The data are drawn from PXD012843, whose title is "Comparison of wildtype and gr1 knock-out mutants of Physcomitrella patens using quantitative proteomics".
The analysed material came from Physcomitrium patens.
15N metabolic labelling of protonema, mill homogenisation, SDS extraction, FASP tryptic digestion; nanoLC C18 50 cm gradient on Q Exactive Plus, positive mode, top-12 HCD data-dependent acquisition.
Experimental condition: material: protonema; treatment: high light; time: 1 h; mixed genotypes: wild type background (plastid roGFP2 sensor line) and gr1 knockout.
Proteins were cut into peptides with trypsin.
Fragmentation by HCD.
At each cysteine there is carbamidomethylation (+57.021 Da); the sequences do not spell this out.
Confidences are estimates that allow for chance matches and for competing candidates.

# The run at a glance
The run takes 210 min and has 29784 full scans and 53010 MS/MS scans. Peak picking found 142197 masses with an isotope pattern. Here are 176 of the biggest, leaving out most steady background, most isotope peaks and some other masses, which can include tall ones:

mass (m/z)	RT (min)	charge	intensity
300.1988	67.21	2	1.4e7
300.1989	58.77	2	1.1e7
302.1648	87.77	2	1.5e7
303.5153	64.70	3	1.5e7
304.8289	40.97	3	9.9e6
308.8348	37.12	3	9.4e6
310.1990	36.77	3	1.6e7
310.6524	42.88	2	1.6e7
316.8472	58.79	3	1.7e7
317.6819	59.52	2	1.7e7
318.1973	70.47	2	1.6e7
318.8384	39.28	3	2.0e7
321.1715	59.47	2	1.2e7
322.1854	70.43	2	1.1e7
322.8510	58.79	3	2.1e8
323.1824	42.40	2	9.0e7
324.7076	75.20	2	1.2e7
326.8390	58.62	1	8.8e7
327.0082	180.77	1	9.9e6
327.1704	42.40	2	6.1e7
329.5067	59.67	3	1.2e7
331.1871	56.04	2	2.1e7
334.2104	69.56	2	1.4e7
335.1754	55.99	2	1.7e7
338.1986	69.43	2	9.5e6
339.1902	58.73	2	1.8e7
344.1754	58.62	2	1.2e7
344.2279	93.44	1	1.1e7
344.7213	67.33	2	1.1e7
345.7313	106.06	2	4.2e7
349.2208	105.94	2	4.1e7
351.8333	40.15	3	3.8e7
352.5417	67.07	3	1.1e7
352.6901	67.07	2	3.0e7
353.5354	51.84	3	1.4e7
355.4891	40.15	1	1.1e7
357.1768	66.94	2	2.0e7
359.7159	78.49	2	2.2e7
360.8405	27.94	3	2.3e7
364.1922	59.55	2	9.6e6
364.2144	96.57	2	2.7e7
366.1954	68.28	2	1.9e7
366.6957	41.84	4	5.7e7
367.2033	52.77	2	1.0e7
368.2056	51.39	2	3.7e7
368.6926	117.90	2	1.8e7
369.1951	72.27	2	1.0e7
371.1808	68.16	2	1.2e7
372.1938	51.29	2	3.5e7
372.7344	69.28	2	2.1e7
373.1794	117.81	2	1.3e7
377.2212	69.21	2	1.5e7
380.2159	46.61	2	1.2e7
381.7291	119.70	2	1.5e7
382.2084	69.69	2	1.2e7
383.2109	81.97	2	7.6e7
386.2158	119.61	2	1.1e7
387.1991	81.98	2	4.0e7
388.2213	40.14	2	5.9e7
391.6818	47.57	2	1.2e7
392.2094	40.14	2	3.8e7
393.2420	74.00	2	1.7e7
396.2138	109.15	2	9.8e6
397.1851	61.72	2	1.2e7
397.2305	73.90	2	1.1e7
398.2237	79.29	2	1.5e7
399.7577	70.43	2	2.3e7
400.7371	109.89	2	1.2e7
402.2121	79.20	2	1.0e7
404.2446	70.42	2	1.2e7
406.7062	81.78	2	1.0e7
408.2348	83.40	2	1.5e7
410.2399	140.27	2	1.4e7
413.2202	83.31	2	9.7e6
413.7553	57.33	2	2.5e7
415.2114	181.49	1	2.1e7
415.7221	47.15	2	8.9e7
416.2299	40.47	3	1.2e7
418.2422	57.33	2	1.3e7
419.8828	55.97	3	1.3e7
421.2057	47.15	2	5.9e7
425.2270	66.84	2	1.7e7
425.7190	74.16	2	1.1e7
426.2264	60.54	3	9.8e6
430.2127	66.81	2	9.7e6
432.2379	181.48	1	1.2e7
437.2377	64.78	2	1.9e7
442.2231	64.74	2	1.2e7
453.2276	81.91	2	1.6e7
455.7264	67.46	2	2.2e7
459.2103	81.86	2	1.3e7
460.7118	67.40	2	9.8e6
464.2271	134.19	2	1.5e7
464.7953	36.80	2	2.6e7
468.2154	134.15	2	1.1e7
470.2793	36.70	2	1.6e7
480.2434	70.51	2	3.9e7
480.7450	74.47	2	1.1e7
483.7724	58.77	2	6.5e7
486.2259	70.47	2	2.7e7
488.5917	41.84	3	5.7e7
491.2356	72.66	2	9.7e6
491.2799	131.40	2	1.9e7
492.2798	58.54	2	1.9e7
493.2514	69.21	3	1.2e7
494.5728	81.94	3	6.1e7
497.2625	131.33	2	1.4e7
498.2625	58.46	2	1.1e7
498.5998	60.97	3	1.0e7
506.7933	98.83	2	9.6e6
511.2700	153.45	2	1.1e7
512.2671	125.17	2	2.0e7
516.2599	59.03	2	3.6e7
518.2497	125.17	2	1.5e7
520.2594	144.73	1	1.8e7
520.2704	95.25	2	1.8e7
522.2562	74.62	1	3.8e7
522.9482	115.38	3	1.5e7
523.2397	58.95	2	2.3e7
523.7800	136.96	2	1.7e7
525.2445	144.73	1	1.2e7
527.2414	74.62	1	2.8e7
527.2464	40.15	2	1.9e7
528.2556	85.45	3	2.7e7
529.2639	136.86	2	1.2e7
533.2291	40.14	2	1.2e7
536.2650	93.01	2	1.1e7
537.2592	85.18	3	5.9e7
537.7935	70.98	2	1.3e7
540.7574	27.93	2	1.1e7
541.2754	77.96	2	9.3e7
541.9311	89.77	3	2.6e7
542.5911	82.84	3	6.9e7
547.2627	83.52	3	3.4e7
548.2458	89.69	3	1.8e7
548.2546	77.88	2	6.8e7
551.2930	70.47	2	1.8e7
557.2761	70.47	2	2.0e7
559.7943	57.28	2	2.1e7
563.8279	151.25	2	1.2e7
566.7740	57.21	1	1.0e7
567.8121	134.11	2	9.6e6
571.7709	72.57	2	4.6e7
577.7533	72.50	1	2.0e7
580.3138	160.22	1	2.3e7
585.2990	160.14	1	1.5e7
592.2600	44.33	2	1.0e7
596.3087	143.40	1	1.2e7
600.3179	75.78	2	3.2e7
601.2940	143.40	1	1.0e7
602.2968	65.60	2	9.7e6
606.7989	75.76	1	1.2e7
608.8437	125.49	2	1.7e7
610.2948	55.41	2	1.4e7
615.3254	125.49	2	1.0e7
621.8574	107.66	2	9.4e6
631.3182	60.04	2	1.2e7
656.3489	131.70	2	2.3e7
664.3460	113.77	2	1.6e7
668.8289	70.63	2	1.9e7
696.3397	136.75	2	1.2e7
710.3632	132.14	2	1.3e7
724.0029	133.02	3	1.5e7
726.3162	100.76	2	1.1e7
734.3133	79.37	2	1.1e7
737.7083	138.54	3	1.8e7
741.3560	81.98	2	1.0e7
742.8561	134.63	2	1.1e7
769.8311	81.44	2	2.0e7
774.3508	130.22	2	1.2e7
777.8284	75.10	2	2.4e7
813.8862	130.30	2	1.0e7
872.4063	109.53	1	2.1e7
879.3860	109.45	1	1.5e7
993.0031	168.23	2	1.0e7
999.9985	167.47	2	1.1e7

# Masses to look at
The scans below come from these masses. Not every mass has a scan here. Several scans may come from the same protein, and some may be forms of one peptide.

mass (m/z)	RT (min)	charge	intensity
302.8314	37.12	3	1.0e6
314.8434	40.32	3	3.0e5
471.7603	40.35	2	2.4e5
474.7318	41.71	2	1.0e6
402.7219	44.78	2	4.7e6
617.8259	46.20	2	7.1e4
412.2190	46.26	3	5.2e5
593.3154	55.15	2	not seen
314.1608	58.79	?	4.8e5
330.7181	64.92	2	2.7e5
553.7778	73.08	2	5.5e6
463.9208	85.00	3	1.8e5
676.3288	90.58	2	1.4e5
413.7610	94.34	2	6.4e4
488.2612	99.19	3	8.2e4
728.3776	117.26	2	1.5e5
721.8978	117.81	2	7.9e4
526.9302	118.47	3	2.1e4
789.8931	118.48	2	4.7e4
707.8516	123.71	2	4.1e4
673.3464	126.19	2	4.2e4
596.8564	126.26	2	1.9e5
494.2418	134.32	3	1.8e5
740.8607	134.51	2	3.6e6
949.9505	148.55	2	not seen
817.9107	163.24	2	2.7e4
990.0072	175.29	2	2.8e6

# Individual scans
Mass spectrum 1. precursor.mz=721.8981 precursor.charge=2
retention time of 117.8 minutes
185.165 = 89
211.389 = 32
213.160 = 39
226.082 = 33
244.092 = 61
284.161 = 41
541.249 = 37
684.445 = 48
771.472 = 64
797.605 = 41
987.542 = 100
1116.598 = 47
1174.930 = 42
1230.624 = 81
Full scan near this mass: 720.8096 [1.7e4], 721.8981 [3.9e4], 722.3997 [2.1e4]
Top candidate: LVNESESPVTLVR, 0.90
Source protein: Thioredoxin domain-containing protein (LOC112292074, A0A7I4BSN1)
Ions assigned: 987.542 = y9, 185.165 = a2, 1230.624 = y11, 771.472 = y7, 244.092 = internal-NE, 684.445 = y6, 1116.598 = y10, 284.161 = internal-SPV, 213.160 = b2, 226.082 = internal-NE-18

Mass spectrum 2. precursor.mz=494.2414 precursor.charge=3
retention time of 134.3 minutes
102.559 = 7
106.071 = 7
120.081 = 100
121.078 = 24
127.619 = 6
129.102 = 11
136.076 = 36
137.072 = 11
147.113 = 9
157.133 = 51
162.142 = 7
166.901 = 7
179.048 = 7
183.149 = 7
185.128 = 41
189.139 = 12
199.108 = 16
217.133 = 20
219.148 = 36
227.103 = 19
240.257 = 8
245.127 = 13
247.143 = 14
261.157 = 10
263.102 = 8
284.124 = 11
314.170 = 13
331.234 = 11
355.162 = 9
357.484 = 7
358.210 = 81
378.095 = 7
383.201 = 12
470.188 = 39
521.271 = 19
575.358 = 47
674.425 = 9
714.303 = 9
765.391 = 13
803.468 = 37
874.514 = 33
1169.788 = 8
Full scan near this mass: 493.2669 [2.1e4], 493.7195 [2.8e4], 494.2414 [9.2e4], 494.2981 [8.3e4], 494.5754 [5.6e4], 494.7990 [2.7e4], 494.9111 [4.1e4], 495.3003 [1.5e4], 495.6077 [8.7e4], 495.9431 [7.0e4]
Top candidate: FVPEGADPFYPGGK, 0.90
Source protein: Chlorophyll a-b binding protein, chloroplastic (LOC112282490, A0A2K1KKR9)
Ions assigned: 120.081 = immonium F, 358.210 = y4, 470.188 = internal-PEGAD, 219.148 = a2, 136.076 = immonium Y, 521.271 = y5, 247.143 = b2, 765.391 = y7, 383.201 = y7^2+, 284.124 = internal-PEG, 129.102 = y1-18, 261.157 = y3, 147.113 = y1, 355.162 = internal-PEGA

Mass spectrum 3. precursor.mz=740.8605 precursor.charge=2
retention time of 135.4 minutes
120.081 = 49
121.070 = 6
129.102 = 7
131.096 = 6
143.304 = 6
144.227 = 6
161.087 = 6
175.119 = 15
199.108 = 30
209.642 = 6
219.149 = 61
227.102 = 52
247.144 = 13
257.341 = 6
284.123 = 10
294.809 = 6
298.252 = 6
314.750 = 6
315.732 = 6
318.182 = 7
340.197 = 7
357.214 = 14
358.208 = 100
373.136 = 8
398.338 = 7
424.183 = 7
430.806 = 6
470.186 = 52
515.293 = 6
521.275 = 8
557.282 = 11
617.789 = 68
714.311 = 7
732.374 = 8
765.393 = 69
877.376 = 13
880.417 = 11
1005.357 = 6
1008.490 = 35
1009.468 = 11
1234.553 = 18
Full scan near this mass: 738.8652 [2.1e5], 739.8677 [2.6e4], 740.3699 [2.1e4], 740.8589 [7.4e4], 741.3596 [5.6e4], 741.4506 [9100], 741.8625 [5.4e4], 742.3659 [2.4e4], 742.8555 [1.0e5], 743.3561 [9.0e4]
Same neutral mass as scan 2, in a different charge state. Shared peaks include that scan's b2, y4, y5 and y7.
Top candidate: FVPEGADPFYPGGK, 0.90
Source protein: Chlorophyll a-b binding protein, chloroplastic (LOC112282490, A0A2K1KKR9)
Ions assigned: 358.208 = y4, 765.393 = y7, 617.789 = y12^2+, 219.149 = a2, 227.102 = internal-PE, 470.186 = internal-PEGAD, 120.081 = immonium F, 199.108 = internal-PE-28, 247.144 = b2, 880.417 = y8, 284.123 = internal-PEG, 521.275 = y5, 373.136 = internal-EGAD, 129.102 = y1-18, 340.197 = y4-18

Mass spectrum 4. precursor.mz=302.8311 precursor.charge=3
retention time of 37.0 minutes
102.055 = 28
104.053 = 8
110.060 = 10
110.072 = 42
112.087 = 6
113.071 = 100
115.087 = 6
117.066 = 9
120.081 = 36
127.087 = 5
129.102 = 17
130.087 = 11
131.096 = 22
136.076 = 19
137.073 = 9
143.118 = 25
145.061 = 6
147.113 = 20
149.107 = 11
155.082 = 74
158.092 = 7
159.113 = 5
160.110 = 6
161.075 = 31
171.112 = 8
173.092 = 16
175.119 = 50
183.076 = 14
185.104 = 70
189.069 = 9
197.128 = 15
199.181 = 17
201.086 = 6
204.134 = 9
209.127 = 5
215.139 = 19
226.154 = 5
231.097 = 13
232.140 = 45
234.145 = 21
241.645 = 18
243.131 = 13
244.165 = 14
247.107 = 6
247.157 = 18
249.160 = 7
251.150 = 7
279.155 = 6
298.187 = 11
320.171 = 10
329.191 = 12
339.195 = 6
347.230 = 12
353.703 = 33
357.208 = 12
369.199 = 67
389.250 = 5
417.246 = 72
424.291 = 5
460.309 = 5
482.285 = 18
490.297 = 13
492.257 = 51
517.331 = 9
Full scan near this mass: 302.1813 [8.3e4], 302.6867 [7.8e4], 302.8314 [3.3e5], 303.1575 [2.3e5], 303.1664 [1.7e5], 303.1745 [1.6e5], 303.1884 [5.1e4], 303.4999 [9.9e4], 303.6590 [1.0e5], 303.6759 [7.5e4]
Top candidate: no reliable match

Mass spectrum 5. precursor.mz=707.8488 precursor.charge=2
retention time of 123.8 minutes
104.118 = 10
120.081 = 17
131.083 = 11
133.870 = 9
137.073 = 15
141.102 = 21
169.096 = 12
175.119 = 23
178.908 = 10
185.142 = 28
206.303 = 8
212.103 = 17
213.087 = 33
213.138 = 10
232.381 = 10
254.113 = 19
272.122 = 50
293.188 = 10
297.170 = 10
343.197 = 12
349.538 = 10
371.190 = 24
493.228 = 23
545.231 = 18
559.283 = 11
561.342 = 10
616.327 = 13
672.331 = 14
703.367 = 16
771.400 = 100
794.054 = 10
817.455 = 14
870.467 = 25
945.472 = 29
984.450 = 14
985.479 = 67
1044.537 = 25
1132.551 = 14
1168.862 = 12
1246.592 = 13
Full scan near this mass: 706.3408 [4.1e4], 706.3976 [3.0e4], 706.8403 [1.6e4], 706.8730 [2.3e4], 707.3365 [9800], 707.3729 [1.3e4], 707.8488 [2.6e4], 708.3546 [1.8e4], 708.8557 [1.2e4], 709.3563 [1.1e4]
Top candidate: APNFDVPEQELR, 0.99
Source protein: Aminotransferase class I/classII large domain-containing protein (LOC112289655, A0A2K1L8G4)
Ions assigned: 771.400 = y6, 985.479 = y8, 870.467 = y7, 371.190 = internal-QEL, 175.119 = y1, 141.102 = a2, 545.231 = b5, 212.103 = internal-PN, 120.081 = immonium F, 672.331 = y11^2+, 1132.551 = y9, 1246.592 = y10, 169.096 = b2

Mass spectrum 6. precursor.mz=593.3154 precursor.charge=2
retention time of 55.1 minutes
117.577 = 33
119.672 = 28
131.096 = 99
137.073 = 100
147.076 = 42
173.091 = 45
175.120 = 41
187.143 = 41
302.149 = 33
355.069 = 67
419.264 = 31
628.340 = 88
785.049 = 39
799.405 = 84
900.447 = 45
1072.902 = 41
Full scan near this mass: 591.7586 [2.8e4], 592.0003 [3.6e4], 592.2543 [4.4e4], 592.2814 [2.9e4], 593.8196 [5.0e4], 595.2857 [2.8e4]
Top candidate: ATLTGNQEPVR, 0.99
Source protein: Uncharacterized protein (LOC112288930, A0A2K1JT75)
Ions assigned: 628.340 = y5, 799.405 = y7, 173.091 = b2, 900.447 = y8, 175.120 = y1

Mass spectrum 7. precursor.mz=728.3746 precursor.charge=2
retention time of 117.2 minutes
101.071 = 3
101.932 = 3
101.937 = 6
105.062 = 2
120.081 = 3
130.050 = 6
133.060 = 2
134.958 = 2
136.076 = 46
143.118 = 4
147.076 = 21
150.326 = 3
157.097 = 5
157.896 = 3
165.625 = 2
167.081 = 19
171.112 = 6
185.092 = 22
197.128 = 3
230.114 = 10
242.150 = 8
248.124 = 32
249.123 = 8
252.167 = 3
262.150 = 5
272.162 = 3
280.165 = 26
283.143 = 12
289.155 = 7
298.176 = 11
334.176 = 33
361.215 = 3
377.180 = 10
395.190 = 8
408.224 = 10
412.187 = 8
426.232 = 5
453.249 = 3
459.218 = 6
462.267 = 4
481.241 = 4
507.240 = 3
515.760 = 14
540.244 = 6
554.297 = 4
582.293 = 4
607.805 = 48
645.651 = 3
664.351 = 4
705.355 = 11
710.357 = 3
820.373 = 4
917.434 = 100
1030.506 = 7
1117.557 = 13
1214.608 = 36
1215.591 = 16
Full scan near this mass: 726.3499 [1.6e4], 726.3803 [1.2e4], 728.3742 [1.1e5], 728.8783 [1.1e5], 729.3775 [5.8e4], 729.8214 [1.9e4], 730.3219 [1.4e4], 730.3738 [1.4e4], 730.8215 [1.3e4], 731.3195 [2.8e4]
Top candidate: GAIPSLPDNETVSR, 0.99
Source protein: a variant or close relative of fructokinase (LOC112278449, A0A7I4CW46)
Ions assigned: 917.434 = y8, 607.805 = y11^2+, 1214.608 = y11, 280.165 = internal-IPS-18, 185.092 = internal-PS, 167.081 = internal-PS-18, 515.760 = y9^2+, 1117.557 = y10, 705.355 = y6, 298.176 = internal-IPS, 408.224 = b5-18, 242.150 = b3, 1030.506 = y9, 459.218 = y8^2+, 426.232 = b5, 262.150 = y2, 157.097 = internal-PS-28, 462.267 = y4, 820.373 = y7, 664.351 = y12^2+, 101.071 = a2, 361.215 = y3, 507.240 = y9-17^2+

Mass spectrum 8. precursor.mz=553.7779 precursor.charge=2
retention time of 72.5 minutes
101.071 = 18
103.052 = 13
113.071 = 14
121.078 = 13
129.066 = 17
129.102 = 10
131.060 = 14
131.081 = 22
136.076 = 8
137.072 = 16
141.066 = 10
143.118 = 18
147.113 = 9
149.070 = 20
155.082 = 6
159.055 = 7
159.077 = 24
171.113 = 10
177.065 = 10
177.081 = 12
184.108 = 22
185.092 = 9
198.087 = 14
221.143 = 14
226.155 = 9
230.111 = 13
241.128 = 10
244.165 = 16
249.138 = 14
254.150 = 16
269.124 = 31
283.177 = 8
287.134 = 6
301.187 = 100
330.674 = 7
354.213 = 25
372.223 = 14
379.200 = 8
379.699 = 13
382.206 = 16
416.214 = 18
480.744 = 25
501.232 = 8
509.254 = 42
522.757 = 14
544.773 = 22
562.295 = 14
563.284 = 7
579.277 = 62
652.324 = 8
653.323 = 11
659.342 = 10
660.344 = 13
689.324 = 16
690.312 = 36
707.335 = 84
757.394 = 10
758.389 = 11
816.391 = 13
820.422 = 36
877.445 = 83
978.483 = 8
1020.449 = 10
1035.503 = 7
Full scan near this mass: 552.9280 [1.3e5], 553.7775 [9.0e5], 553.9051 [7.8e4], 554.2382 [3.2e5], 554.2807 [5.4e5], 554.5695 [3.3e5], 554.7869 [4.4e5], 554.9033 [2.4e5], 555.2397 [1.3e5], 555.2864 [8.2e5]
Top candidate: AGTGLQYDGPK, 0.99
Source protein: Photosystem II 5 kDa protein, chloroplastic (LOC112282660, A0A2K1KHW2)
Ions assigned: 301.187 = y3, 707.335 = y6, 877.445 = y8, 579.277 = y5, 509.254 = y10-18^2+, 690.312 = y6-17, 820.422 = y7, 269.124 = b4-18, 480.744 = y9-18^2+, 159.077 = internal-GT, 544.773 = precursor-18^2+, 131.081 = internal-GT-28, 416.214 = y4, 101.071 = a2, 143.118 = internal-GL-28, 129.066 = b2, 689.324 = y6-18, 244.165 = y2, 382.206 = b5-18, 230.111 = b3, 171.113 = internal-GL, 141.066 = internal-GT-18, 129.102 = y1-18, 147.113 = y1, 226.155 = y2-18, 136.076 = immonium Y, 283.177 = y3-18, 978.483 = y9, 1035.503 = y10, 287.134 = b4, 155.082 = internal-GP

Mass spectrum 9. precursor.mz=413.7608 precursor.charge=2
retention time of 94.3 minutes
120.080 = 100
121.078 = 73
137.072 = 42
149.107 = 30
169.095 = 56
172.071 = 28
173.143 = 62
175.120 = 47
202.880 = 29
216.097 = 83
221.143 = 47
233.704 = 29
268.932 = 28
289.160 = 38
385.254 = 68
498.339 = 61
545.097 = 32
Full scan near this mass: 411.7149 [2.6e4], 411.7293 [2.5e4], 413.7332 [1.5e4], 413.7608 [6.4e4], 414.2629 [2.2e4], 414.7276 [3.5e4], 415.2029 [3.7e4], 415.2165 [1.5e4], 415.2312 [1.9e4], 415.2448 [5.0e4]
Top candidate: TNILLPR, 0.95
Source protein: TraB family protein (LOC112293366, A0A2K1J7M5)
Ions assigned: 216.097 = b2, 385.254 = y3, 498.339 = y4, 175.120 = y1

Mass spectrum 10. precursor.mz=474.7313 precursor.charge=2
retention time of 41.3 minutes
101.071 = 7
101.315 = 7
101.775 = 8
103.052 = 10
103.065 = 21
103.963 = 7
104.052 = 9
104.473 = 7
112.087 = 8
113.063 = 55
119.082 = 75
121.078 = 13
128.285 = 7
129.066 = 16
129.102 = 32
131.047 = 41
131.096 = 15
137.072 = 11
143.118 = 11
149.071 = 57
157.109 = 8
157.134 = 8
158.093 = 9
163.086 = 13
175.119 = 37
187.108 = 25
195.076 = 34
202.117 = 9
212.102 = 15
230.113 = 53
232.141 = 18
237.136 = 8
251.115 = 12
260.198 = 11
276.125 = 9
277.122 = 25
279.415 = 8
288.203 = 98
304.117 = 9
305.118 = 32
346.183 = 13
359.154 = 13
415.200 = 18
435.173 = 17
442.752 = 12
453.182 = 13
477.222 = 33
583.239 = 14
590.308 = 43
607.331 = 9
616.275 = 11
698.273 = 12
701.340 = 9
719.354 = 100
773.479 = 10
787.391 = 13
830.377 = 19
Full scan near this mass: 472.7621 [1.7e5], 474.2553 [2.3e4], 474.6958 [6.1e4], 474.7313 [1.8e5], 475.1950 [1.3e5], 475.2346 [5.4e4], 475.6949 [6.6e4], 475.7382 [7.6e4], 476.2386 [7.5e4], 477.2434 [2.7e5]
Top candidate: TQELMNGR, 0.99
Source protein: Chlorophyll a-b binding protein, chloroplastic (LOC112282490, A0A2K1KKR9)
Ions assigned: 719.354 = y6, 230.113 = b2, 590.308 = y5, 175.119 = y1, 477.222 = y4, 830.377 = y7-17, 415.200 = y7-18^2+, 232.141 = y2, 212.102 = b2-18, 359.154 = b3, 346.183 = y3, 158.093 = y1-17, 202.117 = a2, 104.052 = immonium M, 701.340 = y6-18, 157.109 = y1-18, 112.087 = immonium R-17, 101.071 = immonium Q

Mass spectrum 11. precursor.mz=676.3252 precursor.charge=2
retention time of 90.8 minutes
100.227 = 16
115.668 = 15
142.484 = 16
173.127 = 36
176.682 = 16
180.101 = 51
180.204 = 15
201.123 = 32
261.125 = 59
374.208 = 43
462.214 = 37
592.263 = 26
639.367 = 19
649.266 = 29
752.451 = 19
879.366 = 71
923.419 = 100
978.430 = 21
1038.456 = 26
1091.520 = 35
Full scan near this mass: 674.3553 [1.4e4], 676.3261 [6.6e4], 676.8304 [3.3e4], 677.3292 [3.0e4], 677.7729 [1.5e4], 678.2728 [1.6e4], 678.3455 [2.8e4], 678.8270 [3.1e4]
Top candidate: LM(ox)LVTEGAEGCR, 0.90
Source protein: a variant or close relative of fructokinase (LOC112278449, A0A7I4CW46)
Ions assigned: 879.366 = y8, 261.125 = b2, 374.208 = b3, 1091.520 = y10, 649.266 = y6, 978.430 = y9, 639.367 = b6-64

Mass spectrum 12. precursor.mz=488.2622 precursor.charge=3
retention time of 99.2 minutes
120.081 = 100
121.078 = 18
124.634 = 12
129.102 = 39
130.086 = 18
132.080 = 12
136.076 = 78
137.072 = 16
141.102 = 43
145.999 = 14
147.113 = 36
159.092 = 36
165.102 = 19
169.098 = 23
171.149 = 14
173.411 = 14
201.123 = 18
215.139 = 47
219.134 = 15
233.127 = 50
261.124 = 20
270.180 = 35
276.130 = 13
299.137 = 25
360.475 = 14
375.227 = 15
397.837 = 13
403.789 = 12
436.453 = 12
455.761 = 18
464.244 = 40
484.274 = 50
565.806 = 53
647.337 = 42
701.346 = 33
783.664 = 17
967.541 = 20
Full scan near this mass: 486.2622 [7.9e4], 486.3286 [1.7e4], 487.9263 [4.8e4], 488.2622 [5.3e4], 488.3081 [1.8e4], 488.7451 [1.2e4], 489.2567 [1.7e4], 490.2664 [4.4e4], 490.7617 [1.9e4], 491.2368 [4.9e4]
Top candidate: APYYGPNRPLWK picked at isotope +1, 0.90
Source protein: Chlorophyll a-b binding protein, chloroplastic (LOC112282490, A0A2K1KKR9)
Ions assigned: 136.076 = immonium Y, 565.806 = y9^2+, 484.274 = y8^2+, 141.102 = a2, 647.337 = y10^2+, 464.244 = y11^3+, 129.102 = y1-18, 147.113 = y1, 159.092 = immonium W, 169.098 = b2, 967.541 = y8, 130.086 = y1-17, 455.761 = y7^2+

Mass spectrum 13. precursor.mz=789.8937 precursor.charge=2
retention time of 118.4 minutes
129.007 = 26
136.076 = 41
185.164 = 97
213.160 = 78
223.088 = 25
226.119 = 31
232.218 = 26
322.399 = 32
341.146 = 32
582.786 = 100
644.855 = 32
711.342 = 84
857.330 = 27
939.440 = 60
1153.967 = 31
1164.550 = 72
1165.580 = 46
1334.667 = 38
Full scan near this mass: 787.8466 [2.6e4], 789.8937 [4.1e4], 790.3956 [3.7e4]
Top candidate: IVSDPQDIGFSTGSR, 0.90
Source protein: AB hydrolase-1 domain-containing protein (LOC112286065, A0A2K1K5Z9)
Ions assigned: 582.786 = y11^2+, 185.164 = a2, 711.342 = y7, 213.160 = b2, 341.146 = internal-DPQ, 226.119 = internal-PQ

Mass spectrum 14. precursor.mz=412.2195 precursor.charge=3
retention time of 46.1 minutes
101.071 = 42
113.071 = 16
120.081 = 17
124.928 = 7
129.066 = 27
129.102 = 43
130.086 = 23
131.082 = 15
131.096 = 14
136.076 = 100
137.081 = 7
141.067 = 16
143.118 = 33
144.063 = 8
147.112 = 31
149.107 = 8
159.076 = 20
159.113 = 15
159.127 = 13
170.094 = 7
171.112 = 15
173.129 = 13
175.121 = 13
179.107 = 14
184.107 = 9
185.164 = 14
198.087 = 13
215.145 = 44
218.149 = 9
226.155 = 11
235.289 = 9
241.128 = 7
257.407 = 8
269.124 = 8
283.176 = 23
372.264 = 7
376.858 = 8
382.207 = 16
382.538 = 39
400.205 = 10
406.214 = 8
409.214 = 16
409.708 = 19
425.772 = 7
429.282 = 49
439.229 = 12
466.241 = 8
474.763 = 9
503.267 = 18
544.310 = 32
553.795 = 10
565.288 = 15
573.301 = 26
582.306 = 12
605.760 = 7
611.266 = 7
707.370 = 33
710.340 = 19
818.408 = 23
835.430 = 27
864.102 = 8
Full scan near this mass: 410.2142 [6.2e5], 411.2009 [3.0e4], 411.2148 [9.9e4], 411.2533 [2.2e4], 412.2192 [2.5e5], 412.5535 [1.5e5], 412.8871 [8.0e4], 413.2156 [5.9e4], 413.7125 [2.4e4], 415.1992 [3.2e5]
Against scan 8, this peptide measures about 128.10 Da heavier. Shared peaks include scan 8's b2 and y1. Shifted by that mass: that scan's y2 to 372.264 (y3 here), y3 to 429.282 (y4 here), y4 to 544.310 (y5 here), y5 to 707.370 (y6 here), y6 to 835.430 (y7 here).
Top candidate: AGTGLQYDGPKK, 0.99
Source protein: Photosystem II 5 kDa protein, chloroplastic (LOC112282660, A0A2K1KHW2)
Ions assigned: 136.076 = immonium Y, 429.282 = y4, 215.145 = y4^2+, 129.102 = y1-18, 101.071 = a2, 143.118 = internal-GL-28, 707.370 = y6, 544.310 = y5, 147.112 = y1, 835.430 = y7, 129.066 = b2, 573.301 = y11-18^2+, 818.408 = y7-17, 130.086 = y1-17, 283.176 = internal-GPK, 159.076 = internal-GT, 409.708 = y7-17^2+, 503.267 = y9^2+, 409.214 = y7-18^2+, 141.067 = internal-GT-18, 382.207 = b5-18, 131.082 = internal-GT-28, 171.112 = internal-GL, 582.306 = y11^2+, 226.155 = internal-PK, 553.795 = y10^2+, 474.763 = y8^2+, 406.214 = precursor-18^3+, 269.124 = b4-18, 372.264 = y3, 137.081 = immonium Y M+1

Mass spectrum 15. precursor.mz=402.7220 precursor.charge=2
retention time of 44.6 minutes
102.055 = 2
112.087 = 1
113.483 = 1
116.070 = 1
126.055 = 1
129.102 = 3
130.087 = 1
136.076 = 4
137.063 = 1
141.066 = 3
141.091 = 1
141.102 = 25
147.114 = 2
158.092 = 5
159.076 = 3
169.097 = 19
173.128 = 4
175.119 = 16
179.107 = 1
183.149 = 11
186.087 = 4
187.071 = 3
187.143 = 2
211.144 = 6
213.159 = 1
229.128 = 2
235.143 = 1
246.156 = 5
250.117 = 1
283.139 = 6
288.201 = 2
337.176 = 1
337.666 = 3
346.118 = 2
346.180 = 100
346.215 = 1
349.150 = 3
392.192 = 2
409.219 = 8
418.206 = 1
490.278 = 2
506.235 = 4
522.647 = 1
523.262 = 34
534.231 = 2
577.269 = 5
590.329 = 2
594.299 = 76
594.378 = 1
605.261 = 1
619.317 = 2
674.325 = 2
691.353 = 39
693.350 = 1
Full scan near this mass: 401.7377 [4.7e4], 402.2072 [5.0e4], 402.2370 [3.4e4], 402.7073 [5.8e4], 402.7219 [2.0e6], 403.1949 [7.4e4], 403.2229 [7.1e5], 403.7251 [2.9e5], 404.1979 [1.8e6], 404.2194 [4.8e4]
Top candidate: LPANYAR, 0.99
Source protein: Chlorophyll a-b binding protein, chloroplastic (LOC112282490, A0A2K1KKR9)
Ions assigned: 346.180 = y6^2+, 594.299 = y5, 691.353 = y6, 523.262 = y4, 141.102 = internal-PA-28, 169.097 = internal-PA, 175.119 = y1, 183.149 = a2, 409.219 = y3, 211.144 = b2, 283.139 = internal-PAN, 577.269 = y5-17, 246.156 = y2, 158.092 = y1-17, 136.076 = immonium Y, 506.235 = y4-17, 186.087 = internal-AN, 337.666 = y6-17^2+, 349.150 = internal-ANY, 674.325 = y6-17, 229.128 = y2-17, 392.192 = y3-17, 112.087 = immonium R-17

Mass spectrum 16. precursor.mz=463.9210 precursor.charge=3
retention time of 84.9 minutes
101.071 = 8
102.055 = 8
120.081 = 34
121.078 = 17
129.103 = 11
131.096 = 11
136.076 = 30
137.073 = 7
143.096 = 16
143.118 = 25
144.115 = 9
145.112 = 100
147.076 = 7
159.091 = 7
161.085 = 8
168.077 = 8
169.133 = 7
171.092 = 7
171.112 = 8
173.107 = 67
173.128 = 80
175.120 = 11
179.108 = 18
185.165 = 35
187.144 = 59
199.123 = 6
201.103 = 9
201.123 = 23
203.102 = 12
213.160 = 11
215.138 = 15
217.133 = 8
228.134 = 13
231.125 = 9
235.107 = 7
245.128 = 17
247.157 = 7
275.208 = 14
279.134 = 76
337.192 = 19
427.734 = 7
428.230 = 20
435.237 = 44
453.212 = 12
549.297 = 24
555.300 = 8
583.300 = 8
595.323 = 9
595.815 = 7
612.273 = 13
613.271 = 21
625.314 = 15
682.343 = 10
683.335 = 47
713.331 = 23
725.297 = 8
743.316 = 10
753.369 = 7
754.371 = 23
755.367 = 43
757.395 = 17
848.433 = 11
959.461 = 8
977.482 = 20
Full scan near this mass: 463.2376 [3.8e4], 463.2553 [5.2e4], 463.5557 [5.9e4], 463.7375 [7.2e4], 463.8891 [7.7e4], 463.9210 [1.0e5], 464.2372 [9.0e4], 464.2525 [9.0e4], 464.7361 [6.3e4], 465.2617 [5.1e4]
Top candidate: SILVEESEIDKK, 0.90
Source protein: Peroxisomal membrane protein PEX14 (LOC112286380, A9TTH7)
Ions assigned: 173.128 = a2, 201.123 = b2, 977.482 = y8, 275.208 = y2, 129.103 = y1-18, 848.433 = y7, 595.323 = y10^2+, 102.055 = immonium E, 959.461 = y8-18

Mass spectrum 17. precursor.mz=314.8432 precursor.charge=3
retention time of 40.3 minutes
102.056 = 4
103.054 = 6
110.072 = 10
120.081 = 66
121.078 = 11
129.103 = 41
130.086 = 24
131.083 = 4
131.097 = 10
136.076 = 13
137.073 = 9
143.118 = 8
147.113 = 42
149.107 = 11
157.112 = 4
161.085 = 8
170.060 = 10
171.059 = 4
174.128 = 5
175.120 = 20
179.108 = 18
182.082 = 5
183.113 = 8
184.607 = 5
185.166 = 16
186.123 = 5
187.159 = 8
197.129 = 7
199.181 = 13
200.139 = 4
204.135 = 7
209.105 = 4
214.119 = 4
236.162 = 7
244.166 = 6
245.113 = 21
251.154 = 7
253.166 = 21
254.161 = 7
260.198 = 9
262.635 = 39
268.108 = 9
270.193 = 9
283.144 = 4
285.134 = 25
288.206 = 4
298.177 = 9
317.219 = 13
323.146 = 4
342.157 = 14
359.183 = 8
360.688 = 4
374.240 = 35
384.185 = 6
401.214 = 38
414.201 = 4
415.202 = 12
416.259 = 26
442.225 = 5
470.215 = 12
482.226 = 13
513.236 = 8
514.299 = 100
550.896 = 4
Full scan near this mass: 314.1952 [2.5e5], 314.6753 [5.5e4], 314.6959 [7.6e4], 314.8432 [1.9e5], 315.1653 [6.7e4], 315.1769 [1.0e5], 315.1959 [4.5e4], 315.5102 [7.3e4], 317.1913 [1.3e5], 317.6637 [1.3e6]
Top candidate: FHGQVGGLK, 0.99
Source protein: a variant or close relative of fructokinase (LOC112278449, A0A7I4CW46)
Ions assigned: 120.081 = immonium F, 147.113 = y1, 129.103 = y1-18, 374.240 = y4, 285.134 = b2, 130.086 = y1-17, 179.108 = y4-17^2+, 342.157 = b3, 317.219 = y3, 470.215 = b4, 110.072 = immonium H, 260.198 = y2, 214.119 = internal-VGG, 323.146 = internal-HGQ

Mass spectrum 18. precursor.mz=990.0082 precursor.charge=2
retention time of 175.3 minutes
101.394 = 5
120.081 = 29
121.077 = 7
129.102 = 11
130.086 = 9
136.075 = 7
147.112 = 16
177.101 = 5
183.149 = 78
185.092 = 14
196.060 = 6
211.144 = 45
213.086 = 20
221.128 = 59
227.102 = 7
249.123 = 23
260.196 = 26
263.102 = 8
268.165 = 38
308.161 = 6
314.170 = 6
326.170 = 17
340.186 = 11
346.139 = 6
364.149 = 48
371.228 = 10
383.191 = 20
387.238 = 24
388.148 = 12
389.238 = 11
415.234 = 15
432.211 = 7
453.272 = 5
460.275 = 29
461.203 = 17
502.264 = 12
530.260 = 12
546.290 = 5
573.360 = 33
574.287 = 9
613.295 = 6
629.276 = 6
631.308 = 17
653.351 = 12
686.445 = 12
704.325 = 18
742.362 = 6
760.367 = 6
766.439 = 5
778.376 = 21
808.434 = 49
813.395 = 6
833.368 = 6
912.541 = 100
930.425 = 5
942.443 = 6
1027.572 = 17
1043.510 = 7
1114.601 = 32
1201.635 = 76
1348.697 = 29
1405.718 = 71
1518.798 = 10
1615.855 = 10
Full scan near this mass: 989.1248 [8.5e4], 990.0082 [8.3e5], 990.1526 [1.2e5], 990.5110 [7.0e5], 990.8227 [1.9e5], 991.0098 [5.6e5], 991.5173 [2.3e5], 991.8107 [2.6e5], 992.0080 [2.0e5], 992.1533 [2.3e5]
Top candidate: TFDPLGFSSDPEILAELK, 0.99
Source protein: Chlorophyll a-b binding protein, chloroplastic (LOC112282490, A0A2K1KKR9)
Ions assigned: 912.541 = y8, 183.149 = internal-PL-28, 1201.635 = y11, 1405.718 = y13, 221.128 = a2, 808.434 = y15^2+, 364.149 = b3, 211.144 = internal-PL, 268.165 = internal-PLG, 573.360 = y5, 1114.601 = y10, 120.081 = immonium F, 460.275 = y4, 1348.697 = y12, 260.196 = y2, 249.123 = b2, 778.376 = b7, 213.086 = internal-DP, 383.191 = internal-DPLG, 461.203 = b4, 1027.572 = y9, 631.308 = b6, 326.170 = internal-DPL, 147.112 = y1, 415.234 = internal-PLGF, 185.092 = internal-DP-28, 686.445 = y6, 502.264 = internal-PLGFS, 653.351 = internal-PEILAE, 129.102 = y1-18, 389.238 = y3, 340.186 = internal-PEI, 371.228 = y3-18, 1518.798 = y14, 1615.855 = y15, 574.287 = b5, 130.086 = y1-17, 263.102 = internal-FD, 227.102 = internal-PE, 760.367 = b7-18, 613.295 = b6-18, 314.170 = internal-LAE, 346.139 = b3-18, 546.290 = a5, 453.272 = internal-PEIL

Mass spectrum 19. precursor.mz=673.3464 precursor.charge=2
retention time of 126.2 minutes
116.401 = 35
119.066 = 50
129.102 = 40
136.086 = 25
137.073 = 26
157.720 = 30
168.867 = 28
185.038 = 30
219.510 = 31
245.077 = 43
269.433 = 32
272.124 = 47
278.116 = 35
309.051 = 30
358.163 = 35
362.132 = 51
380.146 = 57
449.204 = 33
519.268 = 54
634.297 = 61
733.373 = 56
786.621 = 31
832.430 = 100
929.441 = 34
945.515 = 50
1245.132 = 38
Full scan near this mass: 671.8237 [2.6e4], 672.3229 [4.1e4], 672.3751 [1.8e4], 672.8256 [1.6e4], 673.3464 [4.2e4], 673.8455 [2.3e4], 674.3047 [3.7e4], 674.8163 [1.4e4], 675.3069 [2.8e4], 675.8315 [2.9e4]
Top candidate: VGDELVVDGGMVR, 0.99
Source protein: Pyruvate kinase (LOC112280256, A0A2K1KVX8)
Ions assigned: 832.430 = y8, 634.297 = y6, 733.373 = y7, 519.268 = y5, 945.515 = y9, 272.124 = b3, 129.102 = a2

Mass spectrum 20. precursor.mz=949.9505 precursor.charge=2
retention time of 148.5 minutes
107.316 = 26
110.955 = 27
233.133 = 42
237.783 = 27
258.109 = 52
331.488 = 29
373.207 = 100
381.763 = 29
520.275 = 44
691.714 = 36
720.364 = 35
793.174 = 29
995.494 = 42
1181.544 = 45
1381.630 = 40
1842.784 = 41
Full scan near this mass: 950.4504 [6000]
Top candidate: ADALM(ox)LSGESAM(ox)GLFPEK, 0.90
Source protein: Pyruvate kinase (LOC112280256, A0A2K1KVX8)
Ions assigned: 373.207 = y3, 258.109 = b3, 1181.544 = y11, 520.275 = y4, 995.494 = y9

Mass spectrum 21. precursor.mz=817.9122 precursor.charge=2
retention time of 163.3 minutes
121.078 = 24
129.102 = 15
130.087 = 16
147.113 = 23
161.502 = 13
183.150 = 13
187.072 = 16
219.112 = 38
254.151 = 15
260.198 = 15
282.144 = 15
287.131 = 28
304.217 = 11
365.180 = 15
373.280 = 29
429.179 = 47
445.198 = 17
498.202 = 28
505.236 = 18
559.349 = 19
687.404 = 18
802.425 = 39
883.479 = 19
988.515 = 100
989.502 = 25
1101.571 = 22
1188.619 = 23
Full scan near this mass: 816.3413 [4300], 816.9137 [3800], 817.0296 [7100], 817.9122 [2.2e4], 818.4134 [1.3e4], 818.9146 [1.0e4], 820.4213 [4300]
Top candidate: EGIM(ox)SIWDQADIIK, 0.98
Source protein: fructokinase (LOC112278449, A0A7I4CW46)
Ions assigned: 988.515 = y8, 429.179 = b4-18, 802.425 = y7, 373.280 = y3, 1188.619 = y10, 147.113 = y1, 559.349 = y5, 687.404 = y6, 187.072 = b2, 130.087 = y1-17, 282.144 = b3-18, 129.102 = y1-18, 260.198 = y2

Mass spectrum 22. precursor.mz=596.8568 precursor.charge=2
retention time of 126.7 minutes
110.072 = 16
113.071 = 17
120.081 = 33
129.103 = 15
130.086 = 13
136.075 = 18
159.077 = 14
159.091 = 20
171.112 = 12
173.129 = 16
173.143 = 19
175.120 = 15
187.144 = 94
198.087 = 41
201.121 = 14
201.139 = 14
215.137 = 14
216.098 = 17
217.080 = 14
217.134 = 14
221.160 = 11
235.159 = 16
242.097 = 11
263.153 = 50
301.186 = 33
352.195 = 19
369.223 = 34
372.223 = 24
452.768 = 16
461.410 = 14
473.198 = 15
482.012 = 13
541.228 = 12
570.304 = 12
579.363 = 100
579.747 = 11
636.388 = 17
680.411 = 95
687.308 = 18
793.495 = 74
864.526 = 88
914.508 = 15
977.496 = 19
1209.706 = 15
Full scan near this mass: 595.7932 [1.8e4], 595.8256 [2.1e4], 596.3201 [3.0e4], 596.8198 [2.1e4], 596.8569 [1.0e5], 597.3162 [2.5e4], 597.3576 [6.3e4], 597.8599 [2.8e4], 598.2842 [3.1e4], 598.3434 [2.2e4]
Top candidate: GTGLAITPLPPR, 0.99
Source protein: 30S ribosomal protein (LOC112292859, A9TLI9)
Ions assigned: 579.363 = y5, 680.411 = y6, 864.526 = y8, 793.495 = y7, 198.087 = b3-18, 369.223 = y3, 352.195 = y3-17, 216.098 = b3, 175.120 = y1, 159.077 = b2, 171.112 = internal-GL

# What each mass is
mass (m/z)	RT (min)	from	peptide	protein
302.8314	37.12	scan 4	no label	-
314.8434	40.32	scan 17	FHGQVGGLK	a variant or close relative of fructokinase (A0A7I4CW46)
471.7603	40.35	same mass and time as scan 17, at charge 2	FHGQVGGLK	a variant or close relative of fructokinase (A0A7I4CW46)
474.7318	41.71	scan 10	TQELMNGR	Chlorophyll a-b binding protein, chloroplastic (A0A2K1KKR9)
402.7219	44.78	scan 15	LPANYAR	Chlorophyll a-b binding protein, chloroplastic (A0A2K1KKR9)
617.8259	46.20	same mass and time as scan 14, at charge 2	AGTGLQYDGPKK	Photosystem II 5 kDa protein, chloroplastic (A0A2K1KHW2)
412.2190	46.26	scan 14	AGTGLQYDGPKK	Photosystem II 5 kDa protein, chloroplastic (A0A2K1KHW2)
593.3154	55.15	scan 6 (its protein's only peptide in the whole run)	ATLTGNQEPVR	Uncharacterized protein (A0A2K1JT75) (rests on one peptide)
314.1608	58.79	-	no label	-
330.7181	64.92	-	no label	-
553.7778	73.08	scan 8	AGTGLQYDGPK	Photosystem II 5 kDa protein, chloroplastic (A0A2K1KHW2)
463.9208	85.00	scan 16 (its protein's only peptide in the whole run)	SILVEESEIDKK	Peroxisomal membrane protein PEX14 (A9TTH7) (rests on one peptide)
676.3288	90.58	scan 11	LM(ox)LVTEGAEGCR	a variant or close relative of fructokinase (A0A7I4CW46)
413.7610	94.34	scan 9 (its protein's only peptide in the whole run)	TNILLPR	TraB family protein (A0A2K1J7M5) (rests on one peptide)
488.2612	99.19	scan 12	APYYGPNRPLWK picked at isotope +1	Chlorophyll a-b binding protein, chloroplastic (A0A2K1KKR9)
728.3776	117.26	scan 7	GAIPSLPDNETVSR	a variant or close relative of fructokinase (A0A7I4CW46)
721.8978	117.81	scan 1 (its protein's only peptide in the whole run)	LVNESESPVTLVR	Thioredoxin domain-containing protein (A0A7I4BSN1) (rests on one peptide)
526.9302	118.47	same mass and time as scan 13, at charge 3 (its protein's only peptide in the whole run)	IVSDPQDIGFSTGSR	AB hydrolase-1 domain-containing protein (A0A2K1K5Z9) (rests on one peptide)
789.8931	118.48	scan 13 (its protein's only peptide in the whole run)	IVSDPQDIGFSTGSR	AB hydrolase-1 domain-containing protein (A0A2K1K5Z9) (rests on one peptide)
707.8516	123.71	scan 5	APNFDVPEQELR	Aminotransferase class I/classII large domain-containing protein (A0A2K1L8G4)
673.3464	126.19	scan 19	VGDELVVDGGMVR	Pyruvate kinase (A0A2K1KVX8)
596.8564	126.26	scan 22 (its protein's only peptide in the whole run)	GTGLAITPLPPR	30S ribosomal protein (A9TLI9) (rests on one peptide)
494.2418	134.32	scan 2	FVPEGADPFYPGGK	Chlorophyll a-b binding protein, chloroplastic (A0A2K1KKR9)
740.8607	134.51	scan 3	FVPEGADPFYPGGK	Chlorophyll a-b binding protein, chloroplastic (A0A2K1KKR9)
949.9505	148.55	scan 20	ADALM(ox)LSGESAM(ox)GLFPEK	Pyruvate kinase (A0A2K1KVX8)
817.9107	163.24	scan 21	EGIM(ox)SIWDQADIIK	fructokinase (A0A7I4CW46)
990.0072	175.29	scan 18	TFDPLGFSSDPEILAELK	Chlorophyll a-b binding protein, chloroplastic (A0A2K1KKR9)

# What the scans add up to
- Scans 2, 3, 10, 12, 15 and 18: 5 peptides of Chlorophyll a-b binding protein, chloroplastic (LOC112282490, A0A2K1KKR9). These scans cover residues 109-120, 151-157, 160-167 and 242-273 of its 311 residues.
- Scans 7, 11, 17 and 21: 4 peptides of fructokinase (LOC112278449, A0A7I4CW46) or of its close relatives.
- Scans 8 and 14: 2 peptides of Photosystem II 5 kDa protein, chloroplastic (LOC112282660, A0A2K1KHW2). These scans cover residues 80-91 of its 115 residues.
- Scans 19 and 20: 2 peptides of Pyruvate kinase (LOC112280256, A0A2K1KVX8). These scans cover residues 251-263 and 446-463 of its 617 residues.